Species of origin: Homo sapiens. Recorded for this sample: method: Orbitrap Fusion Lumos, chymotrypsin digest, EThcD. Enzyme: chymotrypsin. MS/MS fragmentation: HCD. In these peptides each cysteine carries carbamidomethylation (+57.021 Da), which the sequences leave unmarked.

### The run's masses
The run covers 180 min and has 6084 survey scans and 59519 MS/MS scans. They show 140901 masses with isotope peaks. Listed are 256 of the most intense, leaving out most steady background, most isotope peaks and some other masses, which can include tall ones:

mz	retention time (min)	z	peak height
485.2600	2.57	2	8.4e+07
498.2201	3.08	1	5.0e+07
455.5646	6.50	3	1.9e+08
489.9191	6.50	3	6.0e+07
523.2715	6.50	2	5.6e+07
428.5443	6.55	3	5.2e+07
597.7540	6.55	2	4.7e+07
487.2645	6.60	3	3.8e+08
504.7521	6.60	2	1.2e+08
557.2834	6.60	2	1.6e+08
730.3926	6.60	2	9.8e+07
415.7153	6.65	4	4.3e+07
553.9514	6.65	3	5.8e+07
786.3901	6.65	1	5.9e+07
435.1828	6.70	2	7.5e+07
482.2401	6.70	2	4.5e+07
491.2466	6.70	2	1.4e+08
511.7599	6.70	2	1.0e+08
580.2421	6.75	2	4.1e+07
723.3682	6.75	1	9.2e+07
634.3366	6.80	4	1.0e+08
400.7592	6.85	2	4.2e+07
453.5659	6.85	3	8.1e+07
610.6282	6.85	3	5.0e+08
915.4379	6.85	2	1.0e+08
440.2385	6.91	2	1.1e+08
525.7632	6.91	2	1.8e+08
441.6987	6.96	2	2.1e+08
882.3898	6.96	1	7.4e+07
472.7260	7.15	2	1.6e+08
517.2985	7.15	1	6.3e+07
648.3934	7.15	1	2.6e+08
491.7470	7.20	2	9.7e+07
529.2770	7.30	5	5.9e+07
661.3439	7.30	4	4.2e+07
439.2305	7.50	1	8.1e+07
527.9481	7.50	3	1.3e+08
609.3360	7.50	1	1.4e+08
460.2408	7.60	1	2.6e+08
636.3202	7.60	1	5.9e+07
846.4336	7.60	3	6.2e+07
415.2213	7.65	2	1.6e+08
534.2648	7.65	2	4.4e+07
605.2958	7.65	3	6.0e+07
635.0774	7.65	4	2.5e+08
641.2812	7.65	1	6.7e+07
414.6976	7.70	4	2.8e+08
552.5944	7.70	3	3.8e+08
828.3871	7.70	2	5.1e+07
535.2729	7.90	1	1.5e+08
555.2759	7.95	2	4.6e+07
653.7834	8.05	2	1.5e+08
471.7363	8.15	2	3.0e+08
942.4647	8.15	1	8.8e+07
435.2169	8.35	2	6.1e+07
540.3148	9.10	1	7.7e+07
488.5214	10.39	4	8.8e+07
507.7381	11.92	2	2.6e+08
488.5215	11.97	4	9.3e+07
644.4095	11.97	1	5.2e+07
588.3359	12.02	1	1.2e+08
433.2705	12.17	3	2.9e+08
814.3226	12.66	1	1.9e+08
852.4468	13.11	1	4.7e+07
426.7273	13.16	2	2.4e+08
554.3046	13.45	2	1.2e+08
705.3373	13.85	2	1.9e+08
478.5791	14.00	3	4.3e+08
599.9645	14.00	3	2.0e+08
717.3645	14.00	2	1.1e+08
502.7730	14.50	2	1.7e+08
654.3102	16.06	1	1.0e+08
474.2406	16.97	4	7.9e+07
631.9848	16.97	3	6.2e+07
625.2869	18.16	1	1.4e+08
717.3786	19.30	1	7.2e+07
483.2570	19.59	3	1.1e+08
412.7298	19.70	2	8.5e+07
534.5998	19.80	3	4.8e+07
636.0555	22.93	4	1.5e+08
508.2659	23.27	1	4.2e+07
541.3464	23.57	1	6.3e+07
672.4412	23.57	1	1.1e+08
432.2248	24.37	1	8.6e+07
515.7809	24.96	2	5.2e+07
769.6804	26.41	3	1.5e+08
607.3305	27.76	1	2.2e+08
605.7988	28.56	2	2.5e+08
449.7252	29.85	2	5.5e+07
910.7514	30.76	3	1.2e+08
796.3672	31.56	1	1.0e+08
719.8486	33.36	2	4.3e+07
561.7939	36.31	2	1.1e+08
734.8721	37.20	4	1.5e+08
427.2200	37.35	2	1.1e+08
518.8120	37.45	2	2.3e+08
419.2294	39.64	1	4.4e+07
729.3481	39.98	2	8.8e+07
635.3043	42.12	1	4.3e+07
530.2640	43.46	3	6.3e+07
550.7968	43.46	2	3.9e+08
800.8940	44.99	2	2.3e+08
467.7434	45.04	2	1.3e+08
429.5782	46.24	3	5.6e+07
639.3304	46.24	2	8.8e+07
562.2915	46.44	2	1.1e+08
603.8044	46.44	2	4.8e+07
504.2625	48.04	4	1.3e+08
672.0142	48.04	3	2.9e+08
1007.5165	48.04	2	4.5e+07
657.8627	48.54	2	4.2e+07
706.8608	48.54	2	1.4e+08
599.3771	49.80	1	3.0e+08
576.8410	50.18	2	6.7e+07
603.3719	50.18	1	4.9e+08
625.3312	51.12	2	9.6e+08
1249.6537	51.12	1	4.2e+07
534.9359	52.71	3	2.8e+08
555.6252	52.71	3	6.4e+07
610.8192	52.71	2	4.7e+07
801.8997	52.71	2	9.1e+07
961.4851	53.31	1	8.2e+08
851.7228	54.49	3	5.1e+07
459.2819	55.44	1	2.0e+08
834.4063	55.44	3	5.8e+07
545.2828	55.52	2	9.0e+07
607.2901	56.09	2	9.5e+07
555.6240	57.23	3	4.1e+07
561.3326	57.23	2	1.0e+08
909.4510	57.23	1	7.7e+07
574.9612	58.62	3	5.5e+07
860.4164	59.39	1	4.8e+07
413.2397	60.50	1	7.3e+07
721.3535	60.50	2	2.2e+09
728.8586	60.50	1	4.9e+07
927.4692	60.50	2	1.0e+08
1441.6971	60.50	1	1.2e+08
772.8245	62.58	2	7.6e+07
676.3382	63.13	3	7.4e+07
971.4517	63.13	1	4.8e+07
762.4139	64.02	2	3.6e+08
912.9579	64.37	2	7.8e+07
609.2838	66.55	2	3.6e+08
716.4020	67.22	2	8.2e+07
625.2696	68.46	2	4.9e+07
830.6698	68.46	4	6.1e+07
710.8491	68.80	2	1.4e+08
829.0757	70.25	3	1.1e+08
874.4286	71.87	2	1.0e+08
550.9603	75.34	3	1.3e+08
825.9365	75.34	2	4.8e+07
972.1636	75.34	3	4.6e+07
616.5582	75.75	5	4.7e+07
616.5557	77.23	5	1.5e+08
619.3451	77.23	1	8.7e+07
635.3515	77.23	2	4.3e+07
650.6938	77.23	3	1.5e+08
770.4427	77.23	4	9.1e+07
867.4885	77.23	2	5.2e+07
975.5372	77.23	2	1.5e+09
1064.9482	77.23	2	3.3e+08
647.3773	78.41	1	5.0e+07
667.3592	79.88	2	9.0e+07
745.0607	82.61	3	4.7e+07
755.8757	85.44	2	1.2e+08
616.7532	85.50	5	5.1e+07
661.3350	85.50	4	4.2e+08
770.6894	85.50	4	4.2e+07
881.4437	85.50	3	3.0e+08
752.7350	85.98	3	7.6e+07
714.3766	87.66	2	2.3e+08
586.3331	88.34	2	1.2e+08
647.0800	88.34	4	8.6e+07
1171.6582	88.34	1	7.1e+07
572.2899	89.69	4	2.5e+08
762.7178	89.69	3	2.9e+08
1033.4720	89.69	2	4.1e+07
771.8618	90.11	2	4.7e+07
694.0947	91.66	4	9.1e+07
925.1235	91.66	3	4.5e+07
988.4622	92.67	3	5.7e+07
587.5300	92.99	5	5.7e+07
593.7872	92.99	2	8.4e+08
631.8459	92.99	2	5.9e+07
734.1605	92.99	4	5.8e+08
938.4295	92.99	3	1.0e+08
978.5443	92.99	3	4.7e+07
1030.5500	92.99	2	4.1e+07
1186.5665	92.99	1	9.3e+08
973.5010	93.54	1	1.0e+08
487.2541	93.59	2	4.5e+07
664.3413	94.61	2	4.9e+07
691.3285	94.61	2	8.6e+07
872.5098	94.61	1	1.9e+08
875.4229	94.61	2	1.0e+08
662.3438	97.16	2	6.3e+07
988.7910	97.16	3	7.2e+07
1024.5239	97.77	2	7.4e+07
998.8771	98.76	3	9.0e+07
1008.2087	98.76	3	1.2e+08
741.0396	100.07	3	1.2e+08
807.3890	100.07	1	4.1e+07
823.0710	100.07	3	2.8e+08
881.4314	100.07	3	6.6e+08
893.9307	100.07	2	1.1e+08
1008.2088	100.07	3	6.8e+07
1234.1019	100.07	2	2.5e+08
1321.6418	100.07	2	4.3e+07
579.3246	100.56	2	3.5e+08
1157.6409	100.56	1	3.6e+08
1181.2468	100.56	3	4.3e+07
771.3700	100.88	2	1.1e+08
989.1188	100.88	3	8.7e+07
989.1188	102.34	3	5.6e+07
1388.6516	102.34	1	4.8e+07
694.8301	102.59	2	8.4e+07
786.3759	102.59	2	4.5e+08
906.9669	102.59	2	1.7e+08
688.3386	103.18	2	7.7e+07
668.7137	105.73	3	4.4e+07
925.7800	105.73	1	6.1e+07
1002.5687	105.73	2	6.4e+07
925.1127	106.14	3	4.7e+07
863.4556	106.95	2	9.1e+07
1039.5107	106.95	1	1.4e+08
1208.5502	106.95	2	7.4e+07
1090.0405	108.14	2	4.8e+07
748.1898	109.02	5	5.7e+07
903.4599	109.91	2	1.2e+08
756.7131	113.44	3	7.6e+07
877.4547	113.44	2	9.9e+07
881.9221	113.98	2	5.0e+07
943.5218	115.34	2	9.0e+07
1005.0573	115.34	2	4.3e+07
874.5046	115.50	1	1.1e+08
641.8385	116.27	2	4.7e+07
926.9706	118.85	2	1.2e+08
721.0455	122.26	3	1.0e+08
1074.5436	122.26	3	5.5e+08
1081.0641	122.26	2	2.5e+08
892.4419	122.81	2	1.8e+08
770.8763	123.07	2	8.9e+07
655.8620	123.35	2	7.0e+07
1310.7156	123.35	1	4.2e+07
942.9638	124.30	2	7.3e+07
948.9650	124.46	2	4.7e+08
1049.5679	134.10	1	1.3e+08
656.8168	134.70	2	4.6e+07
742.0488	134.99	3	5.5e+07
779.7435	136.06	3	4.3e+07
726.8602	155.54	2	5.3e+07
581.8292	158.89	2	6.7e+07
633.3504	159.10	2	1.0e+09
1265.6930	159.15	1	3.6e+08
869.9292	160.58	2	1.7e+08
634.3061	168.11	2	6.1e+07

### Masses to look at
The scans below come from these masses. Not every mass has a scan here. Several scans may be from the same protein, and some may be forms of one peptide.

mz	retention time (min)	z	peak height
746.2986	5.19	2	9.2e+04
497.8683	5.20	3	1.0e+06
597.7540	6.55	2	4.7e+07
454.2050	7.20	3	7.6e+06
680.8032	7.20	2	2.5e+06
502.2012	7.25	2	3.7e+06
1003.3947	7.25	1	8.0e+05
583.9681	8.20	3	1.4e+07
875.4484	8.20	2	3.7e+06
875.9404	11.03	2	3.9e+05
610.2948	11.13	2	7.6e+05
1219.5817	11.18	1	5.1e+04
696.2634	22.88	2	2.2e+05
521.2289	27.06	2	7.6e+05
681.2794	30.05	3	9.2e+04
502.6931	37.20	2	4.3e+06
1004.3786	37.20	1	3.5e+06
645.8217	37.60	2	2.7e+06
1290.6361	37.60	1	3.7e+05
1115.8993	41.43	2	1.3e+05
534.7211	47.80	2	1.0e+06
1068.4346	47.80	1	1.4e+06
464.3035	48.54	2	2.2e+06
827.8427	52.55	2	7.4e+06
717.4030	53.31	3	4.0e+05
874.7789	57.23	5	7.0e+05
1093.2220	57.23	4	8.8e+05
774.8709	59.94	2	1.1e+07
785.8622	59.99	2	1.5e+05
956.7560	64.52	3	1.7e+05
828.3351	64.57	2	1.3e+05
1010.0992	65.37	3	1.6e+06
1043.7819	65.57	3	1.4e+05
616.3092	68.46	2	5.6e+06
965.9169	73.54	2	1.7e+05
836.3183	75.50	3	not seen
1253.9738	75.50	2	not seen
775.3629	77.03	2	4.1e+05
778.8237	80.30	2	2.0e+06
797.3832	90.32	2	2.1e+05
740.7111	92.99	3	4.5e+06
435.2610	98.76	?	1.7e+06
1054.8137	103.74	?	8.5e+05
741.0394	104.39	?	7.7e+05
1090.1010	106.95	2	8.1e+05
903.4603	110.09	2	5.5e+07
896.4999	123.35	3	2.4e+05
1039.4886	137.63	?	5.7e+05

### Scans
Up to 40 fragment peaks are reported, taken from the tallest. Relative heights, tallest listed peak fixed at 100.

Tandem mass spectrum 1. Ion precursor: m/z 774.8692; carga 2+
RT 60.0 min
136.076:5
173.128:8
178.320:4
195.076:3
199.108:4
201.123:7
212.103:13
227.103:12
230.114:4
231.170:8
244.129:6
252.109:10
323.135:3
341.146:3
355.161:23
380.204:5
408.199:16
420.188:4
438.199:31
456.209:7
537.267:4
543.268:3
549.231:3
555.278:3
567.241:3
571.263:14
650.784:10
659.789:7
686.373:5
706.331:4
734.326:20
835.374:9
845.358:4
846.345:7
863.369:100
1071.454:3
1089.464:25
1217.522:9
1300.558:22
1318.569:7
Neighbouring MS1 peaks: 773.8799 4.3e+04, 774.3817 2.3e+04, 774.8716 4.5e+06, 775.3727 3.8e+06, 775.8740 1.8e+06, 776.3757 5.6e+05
Fragment ions: 231.170 y2, 686.373 y6, 252.109 b2, 408.199 b4, 571.263 b5, 734.326 b6, 863.369 b7, 1089.464 b9, 1217.522 b10, 1318.569 b11, 659.789 b11++, 845.358 b7-H2O, 846.345 b7-NH3, 1071.454 b9-H2O, 1300.558 b11-H2O, 650.784 b11-H2O++, 380.204 a4, 543.268 a5, 706.331 a6, 835.374 a7, 173.128 int. TV-CO, 199.108 int. EP-CO, 201.123 int. TV, 212.103 int. QT-H2O, 227.103 int. EP, 230.114 int. QT, 355.161 int. PEQ, 456.209 int. PEQT, 555.278 int. PEQTV, 136.076 immonium Y
Best hit: HNGVYYEPEQTVL, probability 99%
From: IgGFc-binding protein (FCGBP, Q9Y6R7)

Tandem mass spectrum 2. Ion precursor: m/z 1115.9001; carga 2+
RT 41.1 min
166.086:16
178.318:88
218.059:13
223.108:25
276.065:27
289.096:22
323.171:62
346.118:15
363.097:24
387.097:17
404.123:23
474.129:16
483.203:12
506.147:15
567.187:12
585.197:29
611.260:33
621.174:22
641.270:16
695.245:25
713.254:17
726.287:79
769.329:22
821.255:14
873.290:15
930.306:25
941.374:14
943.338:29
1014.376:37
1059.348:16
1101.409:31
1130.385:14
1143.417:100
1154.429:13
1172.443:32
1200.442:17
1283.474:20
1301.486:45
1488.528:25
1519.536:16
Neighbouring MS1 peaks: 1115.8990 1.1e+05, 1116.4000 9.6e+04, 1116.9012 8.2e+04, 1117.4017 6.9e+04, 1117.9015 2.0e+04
Fragment ions: 166.086 y1, 223.108 y2, 585.197 y5, 713.254 y6, 873.290 y7, 930.306 y8, 1059.348 y9, 1130.385 y10, 641.270 b6, 769.329 b7, 941.374 b9, 1101.409 b10, 1172.443 b11, 1301.486 b12, 567.187 y5-H2O, 695.245 y6-H2O, 1154.429 b11-H2O, 1283.474 b12-H2O, 289.096 int. GCA, 323.171 int. PPQ, 346.118 int. GCQ, 363.097 int. CDS, 404.123 int. CQD, 483.203 int. PPQC, 506.147 int. GCQC, 611.260 int. PPQCQ, 726.287 int. PPQCQD
Best hit: SAPPQCQDGCAEGCQCDSGF, probability 99%
From: IgGFc-binding protein (FCGBP, Q9Y6R7)

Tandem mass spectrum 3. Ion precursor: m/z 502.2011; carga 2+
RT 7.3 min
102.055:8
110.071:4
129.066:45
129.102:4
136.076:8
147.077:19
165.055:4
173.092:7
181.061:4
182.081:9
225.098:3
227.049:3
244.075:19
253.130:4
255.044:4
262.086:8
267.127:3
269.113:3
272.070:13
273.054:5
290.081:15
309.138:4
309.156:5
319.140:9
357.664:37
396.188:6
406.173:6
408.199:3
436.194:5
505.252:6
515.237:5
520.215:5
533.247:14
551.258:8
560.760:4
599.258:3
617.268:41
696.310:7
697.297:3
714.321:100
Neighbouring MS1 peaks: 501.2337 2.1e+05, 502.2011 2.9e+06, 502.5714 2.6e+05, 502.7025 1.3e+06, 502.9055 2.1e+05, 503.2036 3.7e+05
Fragment ions: 182.081 y1, 319.140 y2, 406.173 y3, 520.215 y4, 617.268 y5, 309.138 y5++, 714.321 y6, 357.664 y6++, 290.081 b2, 599.258 y5-H2O, 696.310 y6-H2O, 697.297 y6-NH3, 272.070 b2-H2O, 102.055 a1, 262.086 a2, 225.098 int. SH, 309.156 int. PPN, 396.188 int. PPNS, 436.194 int. PNSH, 533.247 int. PPNSH, 110.071 immonium H, 136.076 immonium Y
Best hit: ECPPNSHY, probability 99%
From: IgGFc-binding protein (FCGBP, Q9Y6R7)

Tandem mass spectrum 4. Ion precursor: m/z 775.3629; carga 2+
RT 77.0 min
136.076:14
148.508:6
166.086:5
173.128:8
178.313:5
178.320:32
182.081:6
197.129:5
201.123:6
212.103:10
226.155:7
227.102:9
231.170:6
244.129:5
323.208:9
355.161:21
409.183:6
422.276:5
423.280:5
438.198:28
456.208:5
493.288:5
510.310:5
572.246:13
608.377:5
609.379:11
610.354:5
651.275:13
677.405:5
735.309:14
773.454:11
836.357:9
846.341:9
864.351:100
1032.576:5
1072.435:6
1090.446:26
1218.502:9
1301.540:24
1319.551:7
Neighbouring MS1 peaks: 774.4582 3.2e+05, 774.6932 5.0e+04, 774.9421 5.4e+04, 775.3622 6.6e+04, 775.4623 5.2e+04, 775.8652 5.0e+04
Relative to scan 1, the neutral mass is about 0.99 Da heavier. Shared peaks include scan 1's y2. Shifted by that mass: scan 1's b4 to 409.183, b5 to 572.246, b6 to 735.309, b7 to 864.351, b9 to 1090.446.
Fragment ions: 231.170 y2, 409.183 b4, 572.246 b5, 735.309 b6, 864.351 b7, 1090.446 b9, 1218.502 b10, 1319.551 b11, 846.341 b7-H2O, 1072.435 b9-H2O, 1301.540 b11-H2O, 651.275 b11-H2O++, 836.357 a7, 173.128 int. TV-CO, 201.123 int. TV, 227.102 int. EP, 355.161 int. PEQ, 456.208 int. PEQT, 136.076 immonium Y
Best hit: HN(deam)GVYYEPEQTVL, probability 95%
From: IgGFc-binding protein (FCGBP, Q9Y6R7)

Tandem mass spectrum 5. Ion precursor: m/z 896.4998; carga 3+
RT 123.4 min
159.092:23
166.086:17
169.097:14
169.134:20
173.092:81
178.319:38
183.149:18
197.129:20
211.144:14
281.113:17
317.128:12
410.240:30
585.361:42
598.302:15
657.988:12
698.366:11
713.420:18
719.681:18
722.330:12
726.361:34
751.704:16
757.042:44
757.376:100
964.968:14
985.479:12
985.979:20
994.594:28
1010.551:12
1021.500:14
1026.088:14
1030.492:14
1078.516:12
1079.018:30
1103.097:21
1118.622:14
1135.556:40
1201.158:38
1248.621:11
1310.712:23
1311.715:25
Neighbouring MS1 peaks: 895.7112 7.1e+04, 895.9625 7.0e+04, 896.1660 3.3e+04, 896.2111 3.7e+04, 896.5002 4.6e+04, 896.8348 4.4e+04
Fragment ions: 166.086 y1, 281.113 y2, 1103.097 y22++, 1201.158 y24++, 173.092 b2
Best hit: TALPVSVADGRISVTQGASKALLVADF at M+1, probability 60%; else none of these, probability 40%
From: IgGFc-binding protein (FCGBP, Q9Y6R7), if the peptide is right

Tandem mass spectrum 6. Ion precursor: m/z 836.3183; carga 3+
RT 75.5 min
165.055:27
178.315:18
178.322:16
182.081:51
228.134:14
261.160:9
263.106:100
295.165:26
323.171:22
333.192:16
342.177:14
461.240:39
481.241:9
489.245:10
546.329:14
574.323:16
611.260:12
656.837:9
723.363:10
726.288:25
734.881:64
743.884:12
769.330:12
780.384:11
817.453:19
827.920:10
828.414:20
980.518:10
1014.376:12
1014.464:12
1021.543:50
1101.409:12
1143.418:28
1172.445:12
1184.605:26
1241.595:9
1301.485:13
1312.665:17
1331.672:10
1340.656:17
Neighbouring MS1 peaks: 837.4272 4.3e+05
Compared with scan 2, the neutral mass is about 276.15 Da heavier. Shared peaks include scan 2's b7, b10, b11 and b12.
Fragment ions: 182.081 y1, 295.165 y2, 481.241 b5, 769.330 b7, 1101.409 b10, 1172.445 b11, 1301.485 b12, 228.134 a3
Best hit: SAPPQCQDGCAEGCQCDSGFLY, probability 90%
From: IgGFc-binding protein (FCGBP, Q9Y6R7)

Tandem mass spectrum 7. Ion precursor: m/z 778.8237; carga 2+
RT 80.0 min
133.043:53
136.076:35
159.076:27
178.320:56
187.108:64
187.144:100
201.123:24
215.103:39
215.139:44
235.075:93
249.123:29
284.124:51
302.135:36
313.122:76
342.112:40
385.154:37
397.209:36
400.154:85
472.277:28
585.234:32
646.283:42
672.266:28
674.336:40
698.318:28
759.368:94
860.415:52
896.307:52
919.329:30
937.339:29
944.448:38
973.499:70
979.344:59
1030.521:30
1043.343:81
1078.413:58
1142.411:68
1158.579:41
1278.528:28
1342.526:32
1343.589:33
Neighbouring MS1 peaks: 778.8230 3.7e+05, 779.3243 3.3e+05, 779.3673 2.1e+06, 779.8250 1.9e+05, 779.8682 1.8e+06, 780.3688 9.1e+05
Fragment ions: 937.339 b8, 385.154 b3-H2O, 672.266 b6-H2O, 919.329 b8-H2O, 215.139 a2, 133.043 immonium C(cam)
Best hit: ELCADTCSLGCSAL, probability 60%; else none of these, probability 40%
From: IgGFc-binding protein (FCGBP, Q9Y6R7), if the peptide is right
Likely co-fragmented peptide: TIKESDWLGQSM(ox)F/2 at m/z 779.37, with 313.122 y2, 400.154 y3, 472.277 b4, 585.234 y5, 674.336 b6, 698.318 y6, 860.415 b7, 973.499 b8, 1030.521 b9, 1158.579 b10, 1343.589 y11

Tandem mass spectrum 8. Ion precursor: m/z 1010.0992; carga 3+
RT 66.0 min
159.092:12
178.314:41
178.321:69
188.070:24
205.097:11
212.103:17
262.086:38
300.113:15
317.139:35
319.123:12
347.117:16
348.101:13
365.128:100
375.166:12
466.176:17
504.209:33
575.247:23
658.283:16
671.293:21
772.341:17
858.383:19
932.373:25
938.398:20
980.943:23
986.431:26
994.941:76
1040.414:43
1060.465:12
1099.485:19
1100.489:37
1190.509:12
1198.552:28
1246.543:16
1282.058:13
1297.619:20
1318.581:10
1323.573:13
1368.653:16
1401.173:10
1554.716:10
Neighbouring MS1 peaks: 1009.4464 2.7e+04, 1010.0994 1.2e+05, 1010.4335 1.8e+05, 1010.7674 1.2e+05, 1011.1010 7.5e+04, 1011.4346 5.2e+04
Fragment ions: 205.097 y1, 365.128 y2, 466.176 y3, 1040.414 y8, 317.139 b2, 671.293 b5, 772.341 b6, 932.373 b7, 1060.465 b8, 858.383 b15++, 938.398 b16++, 994.941 b17++, 1100.489 b19++, 1246.543 b21++, 1282.058 b22++, 347.117 y2-H2O, 300.113 b2-NH3, 986.431 b17-NH3++, 1323.573 b23-H2O++, 212.103 int. PN, 262.086 int. TC, 375.166 int. PNY, 504.209 int. PNYE, 575.247 int. PNYEA, 159.092 immonium W
Best hit: CRPQETCKEQGGQGVCLPNYEATCW, probability 99%
From: IgGFc-binding protein (FCGBP, Q9Y6R7)

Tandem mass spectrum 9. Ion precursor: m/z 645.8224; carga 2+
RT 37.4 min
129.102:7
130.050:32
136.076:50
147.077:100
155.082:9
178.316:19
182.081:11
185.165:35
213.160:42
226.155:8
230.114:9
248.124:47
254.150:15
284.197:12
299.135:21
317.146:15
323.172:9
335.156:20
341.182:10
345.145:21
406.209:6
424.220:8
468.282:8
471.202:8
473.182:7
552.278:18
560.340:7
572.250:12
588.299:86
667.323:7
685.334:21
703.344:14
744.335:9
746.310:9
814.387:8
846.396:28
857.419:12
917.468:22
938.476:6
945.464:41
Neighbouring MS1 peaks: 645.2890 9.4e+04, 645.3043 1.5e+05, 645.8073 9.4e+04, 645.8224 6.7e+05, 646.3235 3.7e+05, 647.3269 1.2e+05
Fragment ions: 147.077 y1, 248.124 y2, 335.156 y3, 588.299 y6, 213.160 b2, 284.197 b3, 703.344 b7, 857.419 b9, 130.050 y1-NH3, 230.114 y2-H2O, 317.146 y3-H2O, 468.282 b5-H2O, 685.334 b7-H2O, 938.476 b10-H2O, 185.165 a2, 155.082 int. PG, 254.150 int. PGV, 341.182 int. PGVS
Best hit: VLATTGCPGVSTQ, probability 99%
From: IgGFc-binding protein (FCGBP, Q9Y6R7)

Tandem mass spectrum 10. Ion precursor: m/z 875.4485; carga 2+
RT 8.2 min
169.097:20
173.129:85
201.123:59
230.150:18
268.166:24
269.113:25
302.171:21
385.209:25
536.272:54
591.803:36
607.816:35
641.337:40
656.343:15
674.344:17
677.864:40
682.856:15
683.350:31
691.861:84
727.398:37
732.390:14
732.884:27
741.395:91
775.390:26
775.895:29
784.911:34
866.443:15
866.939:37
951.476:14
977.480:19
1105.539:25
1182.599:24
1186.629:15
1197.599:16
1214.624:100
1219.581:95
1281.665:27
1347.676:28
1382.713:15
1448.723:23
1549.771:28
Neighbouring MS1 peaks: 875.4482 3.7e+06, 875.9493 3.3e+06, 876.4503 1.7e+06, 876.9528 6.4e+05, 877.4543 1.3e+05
Fragment ions: 269.113 y2, 536.272 y5, 977.480 y9, 1105.539 y10, 1219.581 y11, 1347.676 y12, 674.344 y12++, 1448.723 y13, 1549.771 y14, 775.390 y14++, 201.123 b2, 302.171 b3, 1214.624 b11, 607.816 b11++, 656.343 b12++, 1382.713 b13, 691.861 b13++, 741.395 b14++, 784.911 b15++, 385.209 b4-H2O, 1197.599 b11-NH3, 682.856 b13-H2O++, 683.350 b13-NH3++, 732.390 b14-H2O++, 732.884 b14-NH3++, 173.129 a2, 1186.629 a11, 866.443 precursor-H2O++, 866.939 precursor-NH3++, 169.097 int. PA, 230.150 int. TK, 268.166 int. PAV, 775.895 y14++ iso1
Best hit: TVTTKNQNRGNPAVSY, probability 99%
From: IgGFc-binding protein (FCGBP, Q9Y6R7)

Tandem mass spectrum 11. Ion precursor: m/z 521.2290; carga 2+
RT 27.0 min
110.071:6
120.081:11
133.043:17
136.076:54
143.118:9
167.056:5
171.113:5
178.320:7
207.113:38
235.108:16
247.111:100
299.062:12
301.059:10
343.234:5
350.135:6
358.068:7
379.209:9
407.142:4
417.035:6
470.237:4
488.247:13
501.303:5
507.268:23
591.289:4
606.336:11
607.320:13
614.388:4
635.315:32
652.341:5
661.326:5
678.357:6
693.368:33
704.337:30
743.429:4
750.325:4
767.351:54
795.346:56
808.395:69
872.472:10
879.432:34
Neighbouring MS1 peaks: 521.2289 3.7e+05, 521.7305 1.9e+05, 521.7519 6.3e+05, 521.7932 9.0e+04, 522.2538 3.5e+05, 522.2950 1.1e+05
Fragment ions: 247.111 y2, 407.142 y3, 488.247 b4, 635.315 b5, 795.346 b6, 470.237 b4-H2O, 607.320 a5, 767.351 a6, 120.081 immonium F, 133.043 immonium C(cam)
Best hit: RTETFCPM, probability 65%; else none of these, probability 35%
From: IgGFc-binding protein (FCGBP, Q9Y6R7), if the peptide is right

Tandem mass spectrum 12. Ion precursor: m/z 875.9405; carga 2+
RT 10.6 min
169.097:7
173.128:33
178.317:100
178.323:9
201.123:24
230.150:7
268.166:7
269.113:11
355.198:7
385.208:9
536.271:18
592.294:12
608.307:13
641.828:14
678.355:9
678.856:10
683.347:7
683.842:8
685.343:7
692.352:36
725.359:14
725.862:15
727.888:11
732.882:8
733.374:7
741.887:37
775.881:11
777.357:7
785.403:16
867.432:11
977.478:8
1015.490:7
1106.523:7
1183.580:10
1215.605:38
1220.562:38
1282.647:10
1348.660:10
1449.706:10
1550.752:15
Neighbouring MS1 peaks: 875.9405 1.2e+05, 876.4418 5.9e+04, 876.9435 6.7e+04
Compared with scan 10, this peptide measures about 0.98 Da heavier. Shared peaks include that scan's b2, y2, y5 and y9. Shifted by that mass, divided by the ion's charge: scan 10's b11 to 1215.605, b11++ to 608.307, b13++ to 692.352, b14++ to 741.887, b15++ to 785.403.
Fragment ions: 269.113 y2, 536.271 y5, 977.478 y9, 1106.523 y10, 1220.562 y11, 1348.660 y12, 1449.706 y13, 725.359 y13++, 1550.752 y14, 775.881 y14++, 201.123 b2, 1215.605 b11, 608.307 b11++, 692.352 b13++, 741.887 b14++, 785.403 b15++, 385.208 b4-H2O, 683.347 b13-H2O++, 683.842 b13-NH3++, 732.882 b14-H2O++, 733.374 b14-NH3++, 173.128 a2, 867.432 precursor-NH3++, 169.097 int. PA, 230.150 int. TK, 268.166 int. PAV, 355.198 int. PAVS, 725.862 y13++ iso1
Best hit: TVTTKNQ(deam)NRGNPAVSY, probability 80%; else TVTTKNQNRGN(deam)PAVSY, probability 10%
From: IgGFc-binding protein (FCGBP, Q9Y6R7)

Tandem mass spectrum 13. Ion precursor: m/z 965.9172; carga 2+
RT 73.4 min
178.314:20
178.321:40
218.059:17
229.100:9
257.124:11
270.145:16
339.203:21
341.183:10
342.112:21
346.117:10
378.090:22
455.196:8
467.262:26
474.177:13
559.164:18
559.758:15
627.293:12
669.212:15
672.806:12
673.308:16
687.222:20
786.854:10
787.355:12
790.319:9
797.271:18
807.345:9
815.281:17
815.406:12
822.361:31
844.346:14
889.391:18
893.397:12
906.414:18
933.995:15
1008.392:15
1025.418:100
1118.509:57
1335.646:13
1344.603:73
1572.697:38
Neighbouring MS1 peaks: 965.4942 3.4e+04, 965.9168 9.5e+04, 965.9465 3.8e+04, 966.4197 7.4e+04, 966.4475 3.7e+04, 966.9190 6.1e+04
Fragment ions: 342.112 y2, 559.164 y4, 687.222 y5, 815.281 y6, 1025.418 y8, 807.345 b7, 906.414 b8, 1008.392 y8-NH3, 790.319 b7-NH3, 889.391 b8-NH3, 1572.697 b14-NH3, 257.124 int. GQA, 339.203 int. PIQ, 346.117 int. QCG, 378.090 int. CGC, 467.262 int. PIQQ, 474.177 int. QQCG, 627.293 int. PIQQC
Best hit: LYNGQACVPIQQCGCY, probability 90%
From: IgGFc-binding protein (FCGBP, Q9Y6R7)

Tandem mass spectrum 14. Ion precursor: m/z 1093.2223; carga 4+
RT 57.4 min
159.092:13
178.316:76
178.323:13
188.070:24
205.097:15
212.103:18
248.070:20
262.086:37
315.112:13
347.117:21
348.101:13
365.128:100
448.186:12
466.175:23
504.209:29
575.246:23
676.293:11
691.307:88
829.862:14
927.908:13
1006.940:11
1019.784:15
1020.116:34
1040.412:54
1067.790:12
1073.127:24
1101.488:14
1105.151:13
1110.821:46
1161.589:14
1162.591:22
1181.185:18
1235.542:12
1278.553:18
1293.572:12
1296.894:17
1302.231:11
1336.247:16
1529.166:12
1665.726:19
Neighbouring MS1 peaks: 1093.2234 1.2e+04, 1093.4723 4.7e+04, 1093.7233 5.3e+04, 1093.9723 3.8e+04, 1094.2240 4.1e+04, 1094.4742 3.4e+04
Relative to scan 8, the neutral mass is about 1341.58 Da heavier. The peaks in common include scan 8's y1, y2, y3 and y8. Shifted by that mass, divided by the ion's charge: that scan's b15++ to 1529.166 (b27++ here), b17++ to 1665.726 (b29++ here).
Fragment ions: 205.097 y1, 365.128 y2, 466.175 y3, 1040.412 y8, 248.070 b2, 448.186 b4, 691.307 b6, 829.862 b14++, 1006.940 b17++, 1529.166 b27++, 1019.784 b27+++, 1073.127 b28+++, 1665.726 b29++, 1110.821 b29+++, 1181.185 b31+++, 1235.542 b32+++, 1278.553 b33+++, 1302.231 b34+++, 347.117 y2-H2O, 212.103 int. PN, 262.086 int. TC, 504.209 int. PNYE, 575.246 int. PNYEA, 676.293 int. PNYEAT, 159.092 immonium W, 1020.116 b27+++ iso1
Best hit: SCVTKDPCHGVTCRPQETCKEQGGQGVCLPNYEATCW, probability 90%
From: IgGFc-binding protein (FCGBP, Q9Y6R7)

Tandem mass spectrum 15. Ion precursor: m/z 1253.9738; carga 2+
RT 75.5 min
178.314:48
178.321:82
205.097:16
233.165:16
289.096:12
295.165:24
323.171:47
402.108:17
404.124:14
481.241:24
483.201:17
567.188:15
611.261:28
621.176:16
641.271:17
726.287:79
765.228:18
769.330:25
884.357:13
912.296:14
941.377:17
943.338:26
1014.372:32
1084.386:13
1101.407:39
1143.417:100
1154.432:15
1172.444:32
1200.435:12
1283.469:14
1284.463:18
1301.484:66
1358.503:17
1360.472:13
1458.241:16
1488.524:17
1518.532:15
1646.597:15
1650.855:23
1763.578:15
The same neutral mass as scan 6, in a different charge state and at about the same time. Recurring here: scan 6's b5, b7, b10, b11, b12 and y2.
Fragment ions: 295.165 y2, 481.241 b5, 641.271 b6, 769.330 b7, 884.357 b8, 941.377 b9, 1101.407 b10, 1172.444 b11, 1301.484 b12, 1358.503 b13, 1518.532 b14, 1646.597 b15, 1084.386 b10-NH3, 1154.432 b11-H2O, 1283.469 b12-H2O, 1284.463 b12-NH3, 289.096 int. GCA, 323.171 int. PPQ, 404.124 int. CQD, 483.201 int. PPQC, 611.261 int. PPQCQ, 726.287 int. PPQCQD
Best hit: SAPPQCQDGCAEGCQCDSGFLY, probability 99%
From: IgGFc-binding protein (FCGBP, Q9Y6R7)

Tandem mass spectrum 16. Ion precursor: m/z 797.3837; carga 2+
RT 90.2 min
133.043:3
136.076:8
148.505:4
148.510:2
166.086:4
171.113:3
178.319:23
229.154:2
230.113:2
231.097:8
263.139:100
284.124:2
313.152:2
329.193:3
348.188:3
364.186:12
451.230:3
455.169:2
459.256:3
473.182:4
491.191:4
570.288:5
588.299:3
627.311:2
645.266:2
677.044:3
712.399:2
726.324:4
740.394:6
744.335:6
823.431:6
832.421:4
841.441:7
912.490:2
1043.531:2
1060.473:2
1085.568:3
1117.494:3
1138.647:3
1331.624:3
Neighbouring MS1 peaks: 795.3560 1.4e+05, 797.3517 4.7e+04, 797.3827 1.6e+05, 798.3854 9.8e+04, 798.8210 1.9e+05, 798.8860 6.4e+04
Fragment ions: 166.086 y1, 263.139 y2, 364.186 y3, 491.191 b5, 645.266 b7, 744.335 b8, 1060.473 b11, 1117.494 b12, 1331.624 b14, 459.256 y4-H2O, 832.421 y8-H2O, 1085.568 y11-H2O, 313.152 b4-H2O, 473.182 b5-H2O, 726.324 b8-H2O, 171.113 int. GL, 230.113 int. TQ, 570.288 int. PGVSTQ, 133.043 immonium C(cam)
Best hit: ATTGCPGVSTQGLTPF, probability 99%
From: IgGFc-binding protein (FCGBP, Q9Y6R7)

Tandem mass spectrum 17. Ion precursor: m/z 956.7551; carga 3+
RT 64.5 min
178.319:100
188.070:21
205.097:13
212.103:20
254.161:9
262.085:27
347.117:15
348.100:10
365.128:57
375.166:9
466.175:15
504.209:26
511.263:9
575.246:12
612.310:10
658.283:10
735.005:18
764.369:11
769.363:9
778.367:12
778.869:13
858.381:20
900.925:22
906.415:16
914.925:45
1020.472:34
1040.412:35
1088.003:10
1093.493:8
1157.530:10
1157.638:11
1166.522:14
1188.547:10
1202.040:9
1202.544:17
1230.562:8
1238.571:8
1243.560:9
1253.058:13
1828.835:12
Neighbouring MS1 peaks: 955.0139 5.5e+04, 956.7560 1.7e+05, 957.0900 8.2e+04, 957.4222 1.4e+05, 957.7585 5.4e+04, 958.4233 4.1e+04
Relative to scan 8, the neutral mass is about 160.03 Da lighter. Shared peaks include scan 8's y1, y2, y3 and y8. Shifted by that mass, divided by the ion's charge: scan 8's b5 to 511.263 (b4 here), b6 to 612.310 (b5 here), b15++ to 778.367 (b14++ here), b16++ to 858.381 (b15++ here), b17++ to 914.925 (b16++ here).
Fragment ions: 205.097 y1, 365.128 y2, 466.175 y3, 1040.412 y8, 254.161 b2, 511.263 b4, 612.310 b5, 1157.530 b9, 778.367 b14++, 858.381 b15++, 1828.835 b16, 914.925 b16++, 1020.472 b18++, 1166.522 b20++, 1202.040 b21++, 347.117 y2-H2O, 769.363 b14-H2O++, 906.415 b16-NH3++, 1093.493 b19-NH3++, 1243.560 b22-H2O++, 212.103 int. PN, 262.085 int. TC, 375.166 int. PNY, 504.209 int. PNYE, 575.246 int. PNYEA, 778.869 b14++ iso1, 1202.544 b21++ iso1
Best hit: RPQETCKEQGGQGVCLPNYEATCW, probability 99%
From: IgGFc-binding protein (FCGBP, Q9Y6R7)

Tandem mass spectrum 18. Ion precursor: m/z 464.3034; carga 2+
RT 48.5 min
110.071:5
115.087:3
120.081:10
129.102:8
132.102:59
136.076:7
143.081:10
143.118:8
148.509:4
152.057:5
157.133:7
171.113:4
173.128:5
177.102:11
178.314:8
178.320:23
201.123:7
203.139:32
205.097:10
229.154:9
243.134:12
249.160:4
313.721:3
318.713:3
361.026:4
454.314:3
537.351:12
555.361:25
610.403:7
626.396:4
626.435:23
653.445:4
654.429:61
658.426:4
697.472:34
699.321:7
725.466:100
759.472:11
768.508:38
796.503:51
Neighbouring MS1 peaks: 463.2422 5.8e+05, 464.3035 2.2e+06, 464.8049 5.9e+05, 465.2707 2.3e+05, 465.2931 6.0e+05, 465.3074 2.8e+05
Fragment ions: 132.102 y1, 203.139 y2, 454.314 b4, 555.361 b5, 654.429 b6, 725.466 b7, 796.503 b8, 537.351 b5-H2O, 318.713 b6-H2O++, 626.435 a6, 697.472 a7, 768.508 a8, 115.087 int. AA-CO, 143.081 int. AA, 143.118 int. VA-CO, 171.113 int. VA, 173.128 int. VT-CO, 201.123 int. VT
Best hit: VRVVTVAAL, probability 99%
From: IgGFc-binding protein (FCGBP, Q9Y6R7)

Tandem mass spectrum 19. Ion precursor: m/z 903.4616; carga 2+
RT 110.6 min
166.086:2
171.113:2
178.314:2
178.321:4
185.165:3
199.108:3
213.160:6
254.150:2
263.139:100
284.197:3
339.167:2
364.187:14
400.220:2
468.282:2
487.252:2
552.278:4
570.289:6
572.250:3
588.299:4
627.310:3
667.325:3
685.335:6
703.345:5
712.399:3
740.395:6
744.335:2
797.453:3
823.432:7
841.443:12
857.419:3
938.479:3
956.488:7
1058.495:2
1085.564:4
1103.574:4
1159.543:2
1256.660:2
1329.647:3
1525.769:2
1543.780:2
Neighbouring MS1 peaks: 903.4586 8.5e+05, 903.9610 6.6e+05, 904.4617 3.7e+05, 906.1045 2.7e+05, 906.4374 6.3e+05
Compared with scan 16, the neutral mass is about 212.16 Da heavier. The peaks in common include that scan's y1, y2 and y3. Moved by the same mass: that scan's b5 to 703.345 (b7 here), b7 to 857.419 (b9 here), b8 to 956.488 (b10 here), b12 to 1329.647 (b14 here), b14 to 1543.780 (b16 here).
Fragment ions: 166.086 y1, 263.139 y2, 364.187 y3, 1103.574 y11, 213.160 b2, 284.197 b3, 703.345 b7, 857.419 b9, 956.488 b10, 1329.647 b14, 1543.780 b16, 1085.564 y11-H2O, 468.282 b5-H2O, 685.335 b7-H2O, 938.479 b10-H2O, 1525.769 b16-H2O, 185.165 a2, 171.113 int. GL, 199.108 int. TP, 254.150 int. PGV, 400.220 int. TQGL, 570.289 int. PGVSTQ
Best hit: VLATTGCPGVSTQGLTPF, probability 99%
From: IgGFc-binding protein (FCGBP, Q9Y6R7)

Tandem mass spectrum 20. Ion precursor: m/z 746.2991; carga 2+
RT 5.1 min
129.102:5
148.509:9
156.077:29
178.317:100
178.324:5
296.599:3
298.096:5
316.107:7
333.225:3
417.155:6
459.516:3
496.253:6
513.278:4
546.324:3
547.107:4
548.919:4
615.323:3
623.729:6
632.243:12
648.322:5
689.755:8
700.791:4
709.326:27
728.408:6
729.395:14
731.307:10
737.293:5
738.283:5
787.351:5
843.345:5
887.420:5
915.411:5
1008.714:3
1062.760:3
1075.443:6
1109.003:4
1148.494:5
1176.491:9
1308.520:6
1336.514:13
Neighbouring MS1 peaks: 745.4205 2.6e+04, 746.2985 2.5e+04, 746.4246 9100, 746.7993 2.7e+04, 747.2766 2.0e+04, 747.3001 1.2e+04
Fragment ions: 156.077 y1, 316.107 y2, 417.155 y3, 632.243 y9++, 689.755 y10++, 787.351 b6, 915.411 b7, 1075.443 b8, 1176.491 b9, 1336.514 b10, 298.096 y2-H2O, 623.729 y9-NH3++, 887.420 a7, 1148.494 a9, 1308.520 a10, 737.293 precursor-H2O++
Best hit: IDNCRQQCTCH, probability 99%
From: IgGFc-binding protein (FCGBP, Q9Y6R7)

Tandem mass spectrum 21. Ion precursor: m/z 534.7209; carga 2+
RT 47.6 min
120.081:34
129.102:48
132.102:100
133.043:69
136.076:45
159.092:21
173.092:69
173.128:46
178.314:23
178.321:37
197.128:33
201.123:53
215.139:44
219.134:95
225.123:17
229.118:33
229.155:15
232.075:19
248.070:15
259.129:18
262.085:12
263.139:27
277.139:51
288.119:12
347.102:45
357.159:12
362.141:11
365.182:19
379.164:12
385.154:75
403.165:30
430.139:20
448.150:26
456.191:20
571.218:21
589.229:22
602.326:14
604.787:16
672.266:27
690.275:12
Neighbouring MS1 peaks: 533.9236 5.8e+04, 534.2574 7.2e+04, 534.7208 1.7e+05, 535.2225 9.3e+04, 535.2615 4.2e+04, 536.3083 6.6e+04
Fragment ions: 132.102 y1, 219.134 y2, 379.164 y3, 403.165 b3, 589.229 b5, 690.275 b6, 201.123 y2-H2O, 225.123 b2-H2O, 385.154 b3-H2O, 456.191 b4-H2O, 571.218 b5-H2O, 672.266 b6-H2O, 215.139 a2, 232.075 int. CA, 248.070 int. CS, 262.085 int. TC, 288.119 int. ADT, 347.102 int. CAD, 448.150 int. CADT, 133.043 immonium C(cam)
Best hit: ELCADTCSL, probability 99%
From: IgGFc-binding protein (FCGBP, Q9Y6R7)

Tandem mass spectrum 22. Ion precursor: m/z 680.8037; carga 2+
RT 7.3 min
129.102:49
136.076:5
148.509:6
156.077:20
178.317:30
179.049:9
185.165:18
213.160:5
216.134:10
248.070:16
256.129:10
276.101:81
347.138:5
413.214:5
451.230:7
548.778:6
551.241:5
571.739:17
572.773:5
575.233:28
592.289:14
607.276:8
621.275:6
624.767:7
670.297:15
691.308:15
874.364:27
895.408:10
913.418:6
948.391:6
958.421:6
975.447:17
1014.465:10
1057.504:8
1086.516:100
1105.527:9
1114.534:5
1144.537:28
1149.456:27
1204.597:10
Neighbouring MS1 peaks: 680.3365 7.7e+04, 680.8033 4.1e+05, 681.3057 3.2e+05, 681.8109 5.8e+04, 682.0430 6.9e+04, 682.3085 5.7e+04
Fragment ions: 413.214 y4, 670.297 y6, 913.418 y8, 1014.465 y9, 248.070 b2, 347.138 b3, 691.308 b6, 948.391 b8, 571.739 b10++, 621.275 b11++, 895.408 y8-H2O
Best hit: SCVTKDPCHGVT, probability 99%
From: IgGFc-binding protein (FCGBP, Q9Y6R7)

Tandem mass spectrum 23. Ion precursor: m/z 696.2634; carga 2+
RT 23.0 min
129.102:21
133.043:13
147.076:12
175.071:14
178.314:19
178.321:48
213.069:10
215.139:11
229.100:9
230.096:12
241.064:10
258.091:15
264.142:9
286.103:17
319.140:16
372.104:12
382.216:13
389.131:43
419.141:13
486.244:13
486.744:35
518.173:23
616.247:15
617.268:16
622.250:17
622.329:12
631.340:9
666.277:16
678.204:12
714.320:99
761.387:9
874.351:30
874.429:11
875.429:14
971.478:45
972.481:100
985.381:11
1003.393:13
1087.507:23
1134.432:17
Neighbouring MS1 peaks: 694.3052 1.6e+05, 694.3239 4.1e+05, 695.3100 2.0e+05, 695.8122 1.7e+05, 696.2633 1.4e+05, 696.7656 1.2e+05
Compared with scan 3, the neutral mass is about 388.12 Da heavier. Recurring here: that scan's y2, y5 and y6. Moved by the same mass: that scan's b2 to 678.204 (b5 here).
Fragment ions: 319.140 y2, 617.268 y5, 714.320 y6, 874.351 y7, 1003.393 y8, 1134.432 y9, 616.247 y10++, 258.091 b2, 389.131 b3, 518.173 b4, 678.204 b5, 985.381 y8-H2O, 133.043 a1, 230.096 a2
Best hit: CPMECPPNSHY, probability 99%
From: IgGFc-binding protein (FCGBP, Q9Y6R7)

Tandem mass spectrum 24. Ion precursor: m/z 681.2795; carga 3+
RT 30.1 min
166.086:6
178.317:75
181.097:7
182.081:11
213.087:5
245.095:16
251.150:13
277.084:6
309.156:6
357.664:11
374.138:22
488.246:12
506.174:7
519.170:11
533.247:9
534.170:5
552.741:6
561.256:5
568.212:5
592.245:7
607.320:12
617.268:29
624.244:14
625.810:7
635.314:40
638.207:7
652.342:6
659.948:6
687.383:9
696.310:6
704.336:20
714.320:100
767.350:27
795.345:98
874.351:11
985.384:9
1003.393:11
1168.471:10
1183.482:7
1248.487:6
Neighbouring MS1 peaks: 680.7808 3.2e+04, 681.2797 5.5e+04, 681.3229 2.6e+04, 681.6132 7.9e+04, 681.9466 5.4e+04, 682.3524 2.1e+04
Against scan 23, this peptide measures about 650.30 Da heavier. The peaks in common include that scan's y5, y6, y7 and y8. Shifted by that mass: scan 23's b4 to 1168.471 (b9 here).
Fragment ions: 182.081 y1, 617.268 y5, 714.320 y6, 357.664 y6++, 874.351 y7, 1003.393 y8, 624.244 y10++, 488.246 b4, 635.314 b5, 795.345 b6, 1168.471 b9, 696.310 y6-H2O, 985.384 y8-H2O, 1183.482 y10-CH4SO, 592.245 y10-CH4SO++, 309.156 b5-H2O++, 607.320 a5, 767.350 a6, 659.948 precursor-CH4SO+++, 245.095 int. PM(ox), 277.084 int. M(ox)E, 374.138 int. PM(ox)E, 533.247 int. PPNSH, 534.170 int. CPM(ox)E
Best hit: RTETFCPM(ox)ECPPNSHY, probability 99%
From: IgGFc-binding protein (FCGBP, Q9Y6R7)

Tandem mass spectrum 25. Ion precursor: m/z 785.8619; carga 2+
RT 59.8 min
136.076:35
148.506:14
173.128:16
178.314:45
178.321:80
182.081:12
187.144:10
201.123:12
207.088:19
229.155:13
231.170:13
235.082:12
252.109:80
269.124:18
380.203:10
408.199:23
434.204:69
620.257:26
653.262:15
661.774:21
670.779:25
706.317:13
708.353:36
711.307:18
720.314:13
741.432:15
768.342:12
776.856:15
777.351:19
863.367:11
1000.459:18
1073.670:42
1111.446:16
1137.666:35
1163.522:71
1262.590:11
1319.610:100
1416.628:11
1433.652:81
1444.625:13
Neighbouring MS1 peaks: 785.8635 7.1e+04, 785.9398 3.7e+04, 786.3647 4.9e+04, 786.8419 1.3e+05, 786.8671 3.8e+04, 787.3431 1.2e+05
Compared with scan 1, this peptide measures about 21.99 Da heavier. Shared peaks include scan 1's b2, b4, b7 and y2. Shifted by that mass, divided by the ion's charge: scan 1's b9 to 1111.446, b11++ to 670.779, y6 to 708.353.
Fragment ions: 231.170 y2, 708.353 y6, 1000.459 y8, 1163.522 y9, 1262.590 y10, 1319.610 y11, 1433.652 y12, 252.109 b2, 408.199 b4, 863.367 b7, 1111.446 b9, 620.257 b10++, 670.779 b11++, 720.314 b12++, 1416.628 y12-NH3, 235.082 b2-NH3, 661.774 b11-H2O++, 711.307 b12-H2O++, 380.203 a4, 776.856 precursor-H2O++, 777.351 precursor-NH3++, 173.128 int. TV-CO, 201.123 int. TV, 434.204 int. NGVY, 136.076 immonium Y
Best hit: HNGVYYEPEQTVL, carrying a sodium ion in place of a proton (+21.982 Da) at an undetermined site, probability 90%
From: IgGFc-binding protein (FCGBP, Q9Y6R7)

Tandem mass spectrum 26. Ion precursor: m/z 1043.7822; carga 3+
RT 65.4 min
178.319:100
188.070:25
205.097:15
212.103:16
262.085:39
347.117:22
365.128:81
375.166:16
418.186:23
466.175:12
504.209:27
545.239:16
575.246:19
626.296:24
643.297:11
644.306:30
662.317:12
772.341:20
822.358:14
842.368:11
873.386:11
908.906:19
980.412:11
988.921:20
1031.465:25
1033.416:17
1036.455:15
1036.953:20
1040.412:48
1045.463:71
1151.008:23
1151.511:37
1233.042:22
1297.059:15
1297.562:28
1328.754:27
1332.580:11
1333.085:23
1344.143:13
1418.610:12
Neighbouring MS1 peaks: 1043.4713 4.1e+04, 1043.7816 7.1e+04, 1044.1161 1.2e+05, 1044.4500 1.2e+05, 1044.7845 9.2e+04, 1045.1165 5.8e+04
Compared with scan 8, the neutral mass is about 101.05 Da heavier. Recurring here: that scan's y1, y2, y3 and y8. Moved by the same mass, divided by the ion's charge: scan 8's b2 to 418.186 (b3 here), b5 to 772.341 (b6 here), b6 to 873.386 (b7 here), b7 to 1033.416 (b8 here), b15++ to 908.906 (b16++ here).
Fragment ions: 205.097 y1, 365.128 y2, 466.175 y3, 1040.412 y8, 262.085 b2, 418.186 b3, 643.297 b5, 772.341 b6, 873.386 b7, 1033.416 b8, 1418.610 b11, 908.906 b16++, 988.921 b17++, 1045.463 b18++, 1151.008 b20++, 1297.059 b22++, 1332.580 b23++, 347.117 y2-H2O, 980.412 b17-NH3++, 1036.455 b18-H2O++, 1036.953 b18-NH3++, 212.103 int. PN, 375.166 int. PNY, 504.209 int. PNYE, 575.246 int. PNYEA, 1151.511 b20++ iso1, 1297.562 b22++ iso1, 1333.085 b23++ iso1
Best hit: TCRPQETCKEQGGQGVCLPNYEATCW, probability 99%
From: IgGFc-binding protein (FCGBP, Q9Y6R7)

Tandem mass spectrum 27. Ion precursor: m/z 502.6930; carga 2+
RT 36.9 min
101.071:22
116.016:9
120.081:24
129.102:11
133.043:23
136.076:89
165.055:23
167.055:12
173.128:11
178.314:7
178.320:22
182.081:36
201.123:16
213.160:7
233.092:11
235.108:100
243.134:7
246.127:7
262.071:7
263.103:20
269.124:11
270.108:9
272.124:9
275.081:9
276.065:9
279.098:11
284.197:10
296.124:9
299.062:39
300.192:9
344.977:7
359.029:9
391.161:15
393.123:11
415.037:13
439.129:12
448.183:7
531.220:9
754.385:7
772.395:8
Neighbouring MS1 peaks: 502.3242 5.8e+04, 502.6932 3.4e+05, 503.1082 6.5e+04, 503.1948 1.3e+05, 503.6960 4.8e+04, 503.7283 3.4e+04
Fragment ions: 182.081 y1, 296.124 y2, 263.103 b2, 391.161 b3, 448.183 b4, 279.098 y2-NH3, 439.129 y3-NH3, 531.220 b5-H2O, 235.108 a2, 275.081 int. CN, 101.071 immonium Q, 120.081 immonium F, 133.043 immonium C(cam), 136.076 immonium Y
Best hit: DFQGTCNY, probability 99%
From: IgGFc-binding protein (FCGBP, Q9Y6R7)

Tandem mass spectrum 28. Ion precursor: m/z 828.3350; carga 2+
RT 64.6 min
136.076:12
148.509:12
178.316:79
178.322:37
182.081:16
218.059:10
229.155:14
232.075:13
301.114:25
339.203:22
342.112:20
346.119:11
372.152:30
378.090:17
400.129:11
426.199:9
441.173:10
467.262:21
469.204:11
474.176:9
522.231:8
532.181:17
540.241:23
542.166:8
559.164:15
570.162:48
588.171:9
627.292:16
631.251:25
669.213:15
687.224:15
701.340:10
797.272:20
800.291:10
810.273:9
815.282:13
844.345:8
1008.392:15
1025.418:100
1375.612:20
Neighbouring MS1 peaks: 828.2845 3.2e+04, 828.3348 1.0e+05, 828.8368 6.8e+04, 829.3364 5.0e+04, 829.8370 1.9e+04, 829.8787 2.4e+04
Relative to scan 13, the neutral mass is about 275.16 Da lighter. The peaks in common include that scan's y2, y4, y5, y6 and y8. Shifted by that mass: that scan's b7 to 532.181 (b5 here), b8 to 631.251 (b6 here).
Fragment ions: 182.081 y1, 342.112 y2, 559.164 y4, 687.224 y5, 815.282 y6, 1025.418 y8, 301.114 b3, 372.152 b4, 532.181 b5, 631.251 b6, 1008.392 y8-NH3, 339.203 int. PIQ, 346.119 int. QCG, 378.090 int. CGC, 467.262 int. PIQQ, 474.176 int. QQCG, 627.292 int. PIQQC, 136.076 immonium Y
Best hit: N(deam)GQACVPIQQCGCY, probability 90%; else NGQ(deam)ACVPIQQCGCY, probability 5%
From: IgGFc-binding protein (FCGBP, Q9Y6R7)

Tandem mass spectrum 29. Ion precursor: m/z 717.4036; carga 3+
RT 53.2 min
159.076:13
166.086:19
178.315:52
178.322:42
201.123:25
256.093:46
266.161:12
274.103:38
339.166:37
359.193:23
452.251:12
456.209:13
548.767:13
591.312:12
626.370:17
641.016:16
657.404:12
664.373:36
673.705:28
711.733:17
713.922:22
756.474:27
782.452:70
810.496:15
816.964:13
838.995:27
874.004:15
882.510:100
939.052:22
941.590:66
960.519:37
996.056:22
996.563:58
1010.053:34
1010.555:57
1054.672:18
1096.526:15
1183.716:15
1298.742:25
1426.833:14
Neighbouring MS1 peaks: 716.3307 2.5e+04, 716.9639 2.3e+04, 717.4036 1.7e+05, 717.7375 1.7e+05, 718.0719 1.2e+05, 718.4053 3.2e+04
Fragment ions: 657.404 y6, 756.474 y7, 941.590 y9, 1054.672 y10, 1183.716 y11, 1298.742 y12, 1426.833 y13, 713.922 y13++, 782.452 y14++, 838.995 y15++, 882.510 y16++, 939.052 y17++, 626.370 y17+++, 996.563 y18++, 159.076 b2, 274.103 b3, 1096.526 b10, 548.767 b10++, 960.519 b18++, 1010.053 b19++, 874.004 y16-NH3++, 256.093 b3-H2O, 456.209 b5-H2O, 711.733 precursor-NH3+++, 201.123 int. IS, 266.161 int. HK, 1010.555 b19++ iso1
Best hit: GTN(deam)ISIHKDEIGKVRVNGVL, probability 99%
From: IgGFc-binding protein (FCGBP, Q9Y6R7)

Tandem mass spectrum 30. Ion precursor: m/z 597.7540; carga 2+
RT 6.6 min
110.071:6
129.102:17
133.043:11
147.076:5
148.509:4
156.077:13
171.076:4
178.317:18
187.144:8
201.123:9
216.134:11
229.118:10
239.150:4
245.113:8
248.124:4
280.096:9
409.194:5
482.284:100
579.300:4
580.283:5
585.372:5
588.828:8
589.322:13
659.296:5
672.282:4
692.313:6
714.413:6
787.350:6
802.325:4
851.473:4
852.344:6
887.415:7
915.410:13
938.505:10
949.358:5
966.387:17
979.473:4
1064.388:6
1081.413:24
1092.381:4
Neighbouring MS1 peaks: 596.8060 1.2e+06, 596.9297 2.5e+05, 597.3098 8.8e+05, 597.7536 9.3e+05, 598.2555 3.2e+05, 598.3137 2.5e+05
Fragment ions: 280.096 y2, 692.313 y5, 852.344 y6, 966.387 y7, 1081.413 y8, 229.118 b2, 659.296 b5, 787.350 b6, 915.410 b7, 949.358 y7-NH3, 1064.388 y8-NH3, 201.123 a2, 887.415 a7, 133.043 immonium C(cam)
Best hit: IDNCRQQCT, probability 99%
From: IgGFc-binding protein (FCGBP, Q9Y6R7)

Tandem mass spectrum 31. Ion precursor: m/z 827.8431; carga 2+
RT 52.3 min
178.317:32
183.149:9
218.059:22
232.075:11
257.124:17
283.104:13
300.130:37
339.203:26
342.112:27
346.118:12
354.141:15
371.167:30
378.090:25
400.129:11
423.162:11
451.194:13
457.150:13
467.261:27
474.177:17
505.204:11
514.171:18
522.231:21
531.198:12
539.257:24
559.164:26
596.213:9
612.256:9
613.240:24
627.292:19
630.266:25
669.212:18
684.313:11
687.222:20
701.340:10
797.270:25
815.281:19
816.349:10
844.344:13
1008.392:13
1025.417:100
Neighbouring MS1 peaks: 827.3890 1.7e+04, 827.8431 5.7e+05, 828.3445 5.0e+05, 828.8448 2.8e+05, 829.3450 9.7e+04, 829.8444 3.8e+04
Compared with scan 28, the neutral mass is about 0.98 Da lighter. Recurring here: scan 28's y2, y4, y5, y6 and y8. Shifted by that mass: that scan's b3 to 300.130, b4 to 371.167, b5 to 531.198, b6 to 630.266.
Fragment ions: 342.112 y2, 559.164 y4, 687.222 y5, 815.281 y6, 1025.417 y8, 300.130 b3, 371.167 b4, 531.198 b5, 630.266 b6, 1008.392 y8-NH3, 283.104 b3-NH3, 354.141 b4-NH3, 514.171 b5-NH3, 612.256 b6-H2O, 613.240 b6-NH3, 218.059 int. CG, 232.075 int. AC, 257.124 int. QQ, 339.203 int. PIQ, 346.118 int. QCG, 378.090 int. CGC, 467.261 int. PIQQ, 474.177 int. QQCG, 627.292 int. PIQQC, 684.313 int. PIQQCG
Best hit: NGQACVPIQQCGCY, probability 99%
From: IgGFc-binding protein (FCGBP, Q9Y6R7)

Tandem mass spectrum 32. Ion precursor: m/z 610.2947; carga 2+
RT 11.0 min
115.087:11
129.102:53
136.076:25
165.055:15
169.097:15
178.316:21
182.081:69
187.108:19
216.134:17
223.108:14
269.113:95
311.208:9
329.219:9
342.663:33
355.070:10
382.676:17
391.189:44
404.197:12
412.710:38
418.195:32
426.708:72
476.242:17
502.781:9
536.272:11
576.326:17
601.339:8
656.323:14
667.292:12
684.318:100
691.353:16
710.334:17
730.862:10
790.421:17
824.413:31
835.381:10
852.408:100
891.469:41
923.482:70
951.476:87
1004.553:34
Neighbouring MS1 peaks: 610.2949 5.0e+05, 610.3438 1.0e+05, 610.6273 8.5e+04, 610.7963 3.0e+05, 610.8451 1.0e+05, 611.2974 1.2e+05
Against scan 10, this peptide measures about 530.31 Da lighter. Shared peaks include that scan's y2 and y5. Moved by the same mass, divided by the ion's charge: that scan's b11 to 684.318 (b6 here), b11++ to 342.663 (b6++ here), b12++ to 391.189 (b7++ here), b13 to 852.408 (b8 here), b13++ to 426.708 (b8++ here).
Fragment ions: 182.081 y1, 269.113 y2, 536.272 y5, 684.318 b6, 342.663 b6++, 391.189 b7++, 852.408 b8, 426.708 b8++, 951.476 b9, 476.242 b9++, 667.292 b6-NH3, 382.676 b7-NH3++, 835.381 b8-NH3, 418.195 b8-NH3++, 656.323 a6, 824.413 a8, 923.482 a9, 169.097 int. PA, 187.108 int. VS, 136.076 immonium Y
Best hit: NQNRGNPAVSY, probability 99%
From: IgGFc-binding protein (FCGBP, Q9Y6R7)

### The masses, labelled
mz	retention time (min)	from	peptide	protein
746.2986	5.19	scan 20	IDNCRQQCTCH	FCGBP
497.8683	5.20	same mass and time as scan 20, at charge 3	IDNCRQQCTCH	FCGBP
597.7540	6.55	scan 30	IDNCRQQCT	FCGBP
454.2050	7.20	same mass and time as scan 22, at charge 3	SCVTKDPCHGVT	FCGBP
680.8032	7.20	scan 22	SCVTKDPCHGVT	FCGBP
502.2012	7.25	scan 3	ECPPNSHY	FCGBP
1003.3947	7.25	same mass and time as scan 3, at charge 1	ECPPNSHY	FCGBP
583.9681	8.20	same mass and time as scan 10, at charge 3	TVTTKNQNRGNPAVSY	FCGBP
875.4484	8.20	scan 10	TVTTKNQNRGNPAVSY	FCGBP
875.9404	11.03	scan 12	TVTTKNQ(deam)NRGNPAVSY (site uncertain)	FCGBP
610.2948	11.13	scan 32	NQNRGNPAVSY	FCGBP
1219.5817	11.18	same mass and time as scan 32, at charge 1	NQNRGNPAVSY	FCGBP
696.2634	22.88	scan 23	CPMECPPNSHY	FCGBP
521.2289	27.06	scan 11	RTETFCPM (uncertain)	FCGBP, if the peptide is right
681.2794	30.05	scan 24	RTETFCPM(ox)ECPPNSHY	FCGBP
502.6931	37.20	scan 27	DFQGTCNY	FCGBP
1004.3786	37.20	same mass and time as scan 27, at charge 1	DFQGTCNY	FCGBP
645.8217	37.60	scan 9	VLATTGCPGVSTQ	FCGBP
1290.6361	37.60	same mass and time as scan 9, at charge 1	VLATTGCPGVSTQ	FCGBP
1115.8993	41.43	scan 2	SAPPQCQDGCAEGCQCDSGF	FCGBP
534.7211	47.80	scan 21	ELCADTCSL	FCGBP
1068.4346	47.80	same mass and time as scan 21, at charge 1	ELCADTCSL	FCGBP
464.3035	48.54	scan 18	VRVVTVAAL	FCGBP
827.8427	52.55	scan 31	NGQACVPIQQCGCY	FCGBP
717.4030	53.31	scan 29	GTN(deam)ISIHKDEIGKVRVNGVL	FCGBP
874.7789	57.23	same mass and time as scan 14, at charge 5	SCVTKDPCHGVTCRPQETCKEQGGQGVCLPNYEATCW	FCGBP
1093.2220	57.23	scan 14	SCVTKDPCHGVTCRPQETCKEQGGQGVCLPNYEATCW	FCGBP
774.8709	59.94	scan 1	HNGVYYEPEQTVL	FCGBP
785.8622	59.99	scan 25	HNGVYYEPEQTVL with a sodium ion in place of a proton (+21.982 Da) (unlocalised)	FCGBP
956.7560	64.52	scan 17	RPQETCKEQGGQGVCLPNYEATCW	FCGBP
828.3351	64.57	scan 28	N(deam)GQACVPIQQCGCY (site uncertain)	FCGBP
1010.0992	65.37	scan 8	CRPQETCKEQGGQGVCLPNYEATCW	FCGBP
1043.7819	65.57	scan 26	TCRPQETCKEQGGQGVCLPNYEATCW	FCGBP
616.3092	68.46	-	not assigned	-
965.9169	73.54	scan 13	LYNGQACVPIQQCGCY	FCGBP
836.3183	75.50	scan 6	SAPPQCQDGCAEGCQCDSGFLY	FCGBP
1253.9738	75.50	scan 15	SAPPQCQDGCAEGCQCDSGFLY	FCGBP
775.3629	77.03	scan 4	HN(deam)GVYYEPEQTVL	FCGBP
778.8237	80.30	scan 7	ELCADTCSLGCSAL (uncertain)	FCGBP, if the peptide is right
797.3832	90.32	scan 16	ATTGCPGVSTQGLTPF	FCGBP
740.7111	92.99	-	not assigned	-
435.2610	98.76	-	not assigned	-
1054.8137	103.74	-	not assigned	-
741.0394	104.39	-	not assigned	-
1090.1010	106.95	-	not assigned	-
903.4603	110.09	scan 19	VLATTGCPGVSTQGLTPF	FCGBP
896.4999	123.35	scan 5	TALPVSVADGRISVTQGASKALLVADF at M+1 (uncertain)	FCGBP, if the peptide is right
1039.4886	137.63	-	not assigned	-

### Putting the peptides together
- Scans 1, 2, 3, 4, 6, 8, 9, 10, 12, 13, 14, 15, 16, 17, 18, 19, 20, 21, 22, 23, 24, 25, 26, 27, 28, 29, 30, 31 and 32: 24 peptides of IgGFc-binding protein (FCGBP, Q9Y6R7). These scans cover residues 1523-1547, 1553-1612, 1638-1674 and 1690-1760 of its 5405 residues. Scans 5, 7 and 11 may belong here too.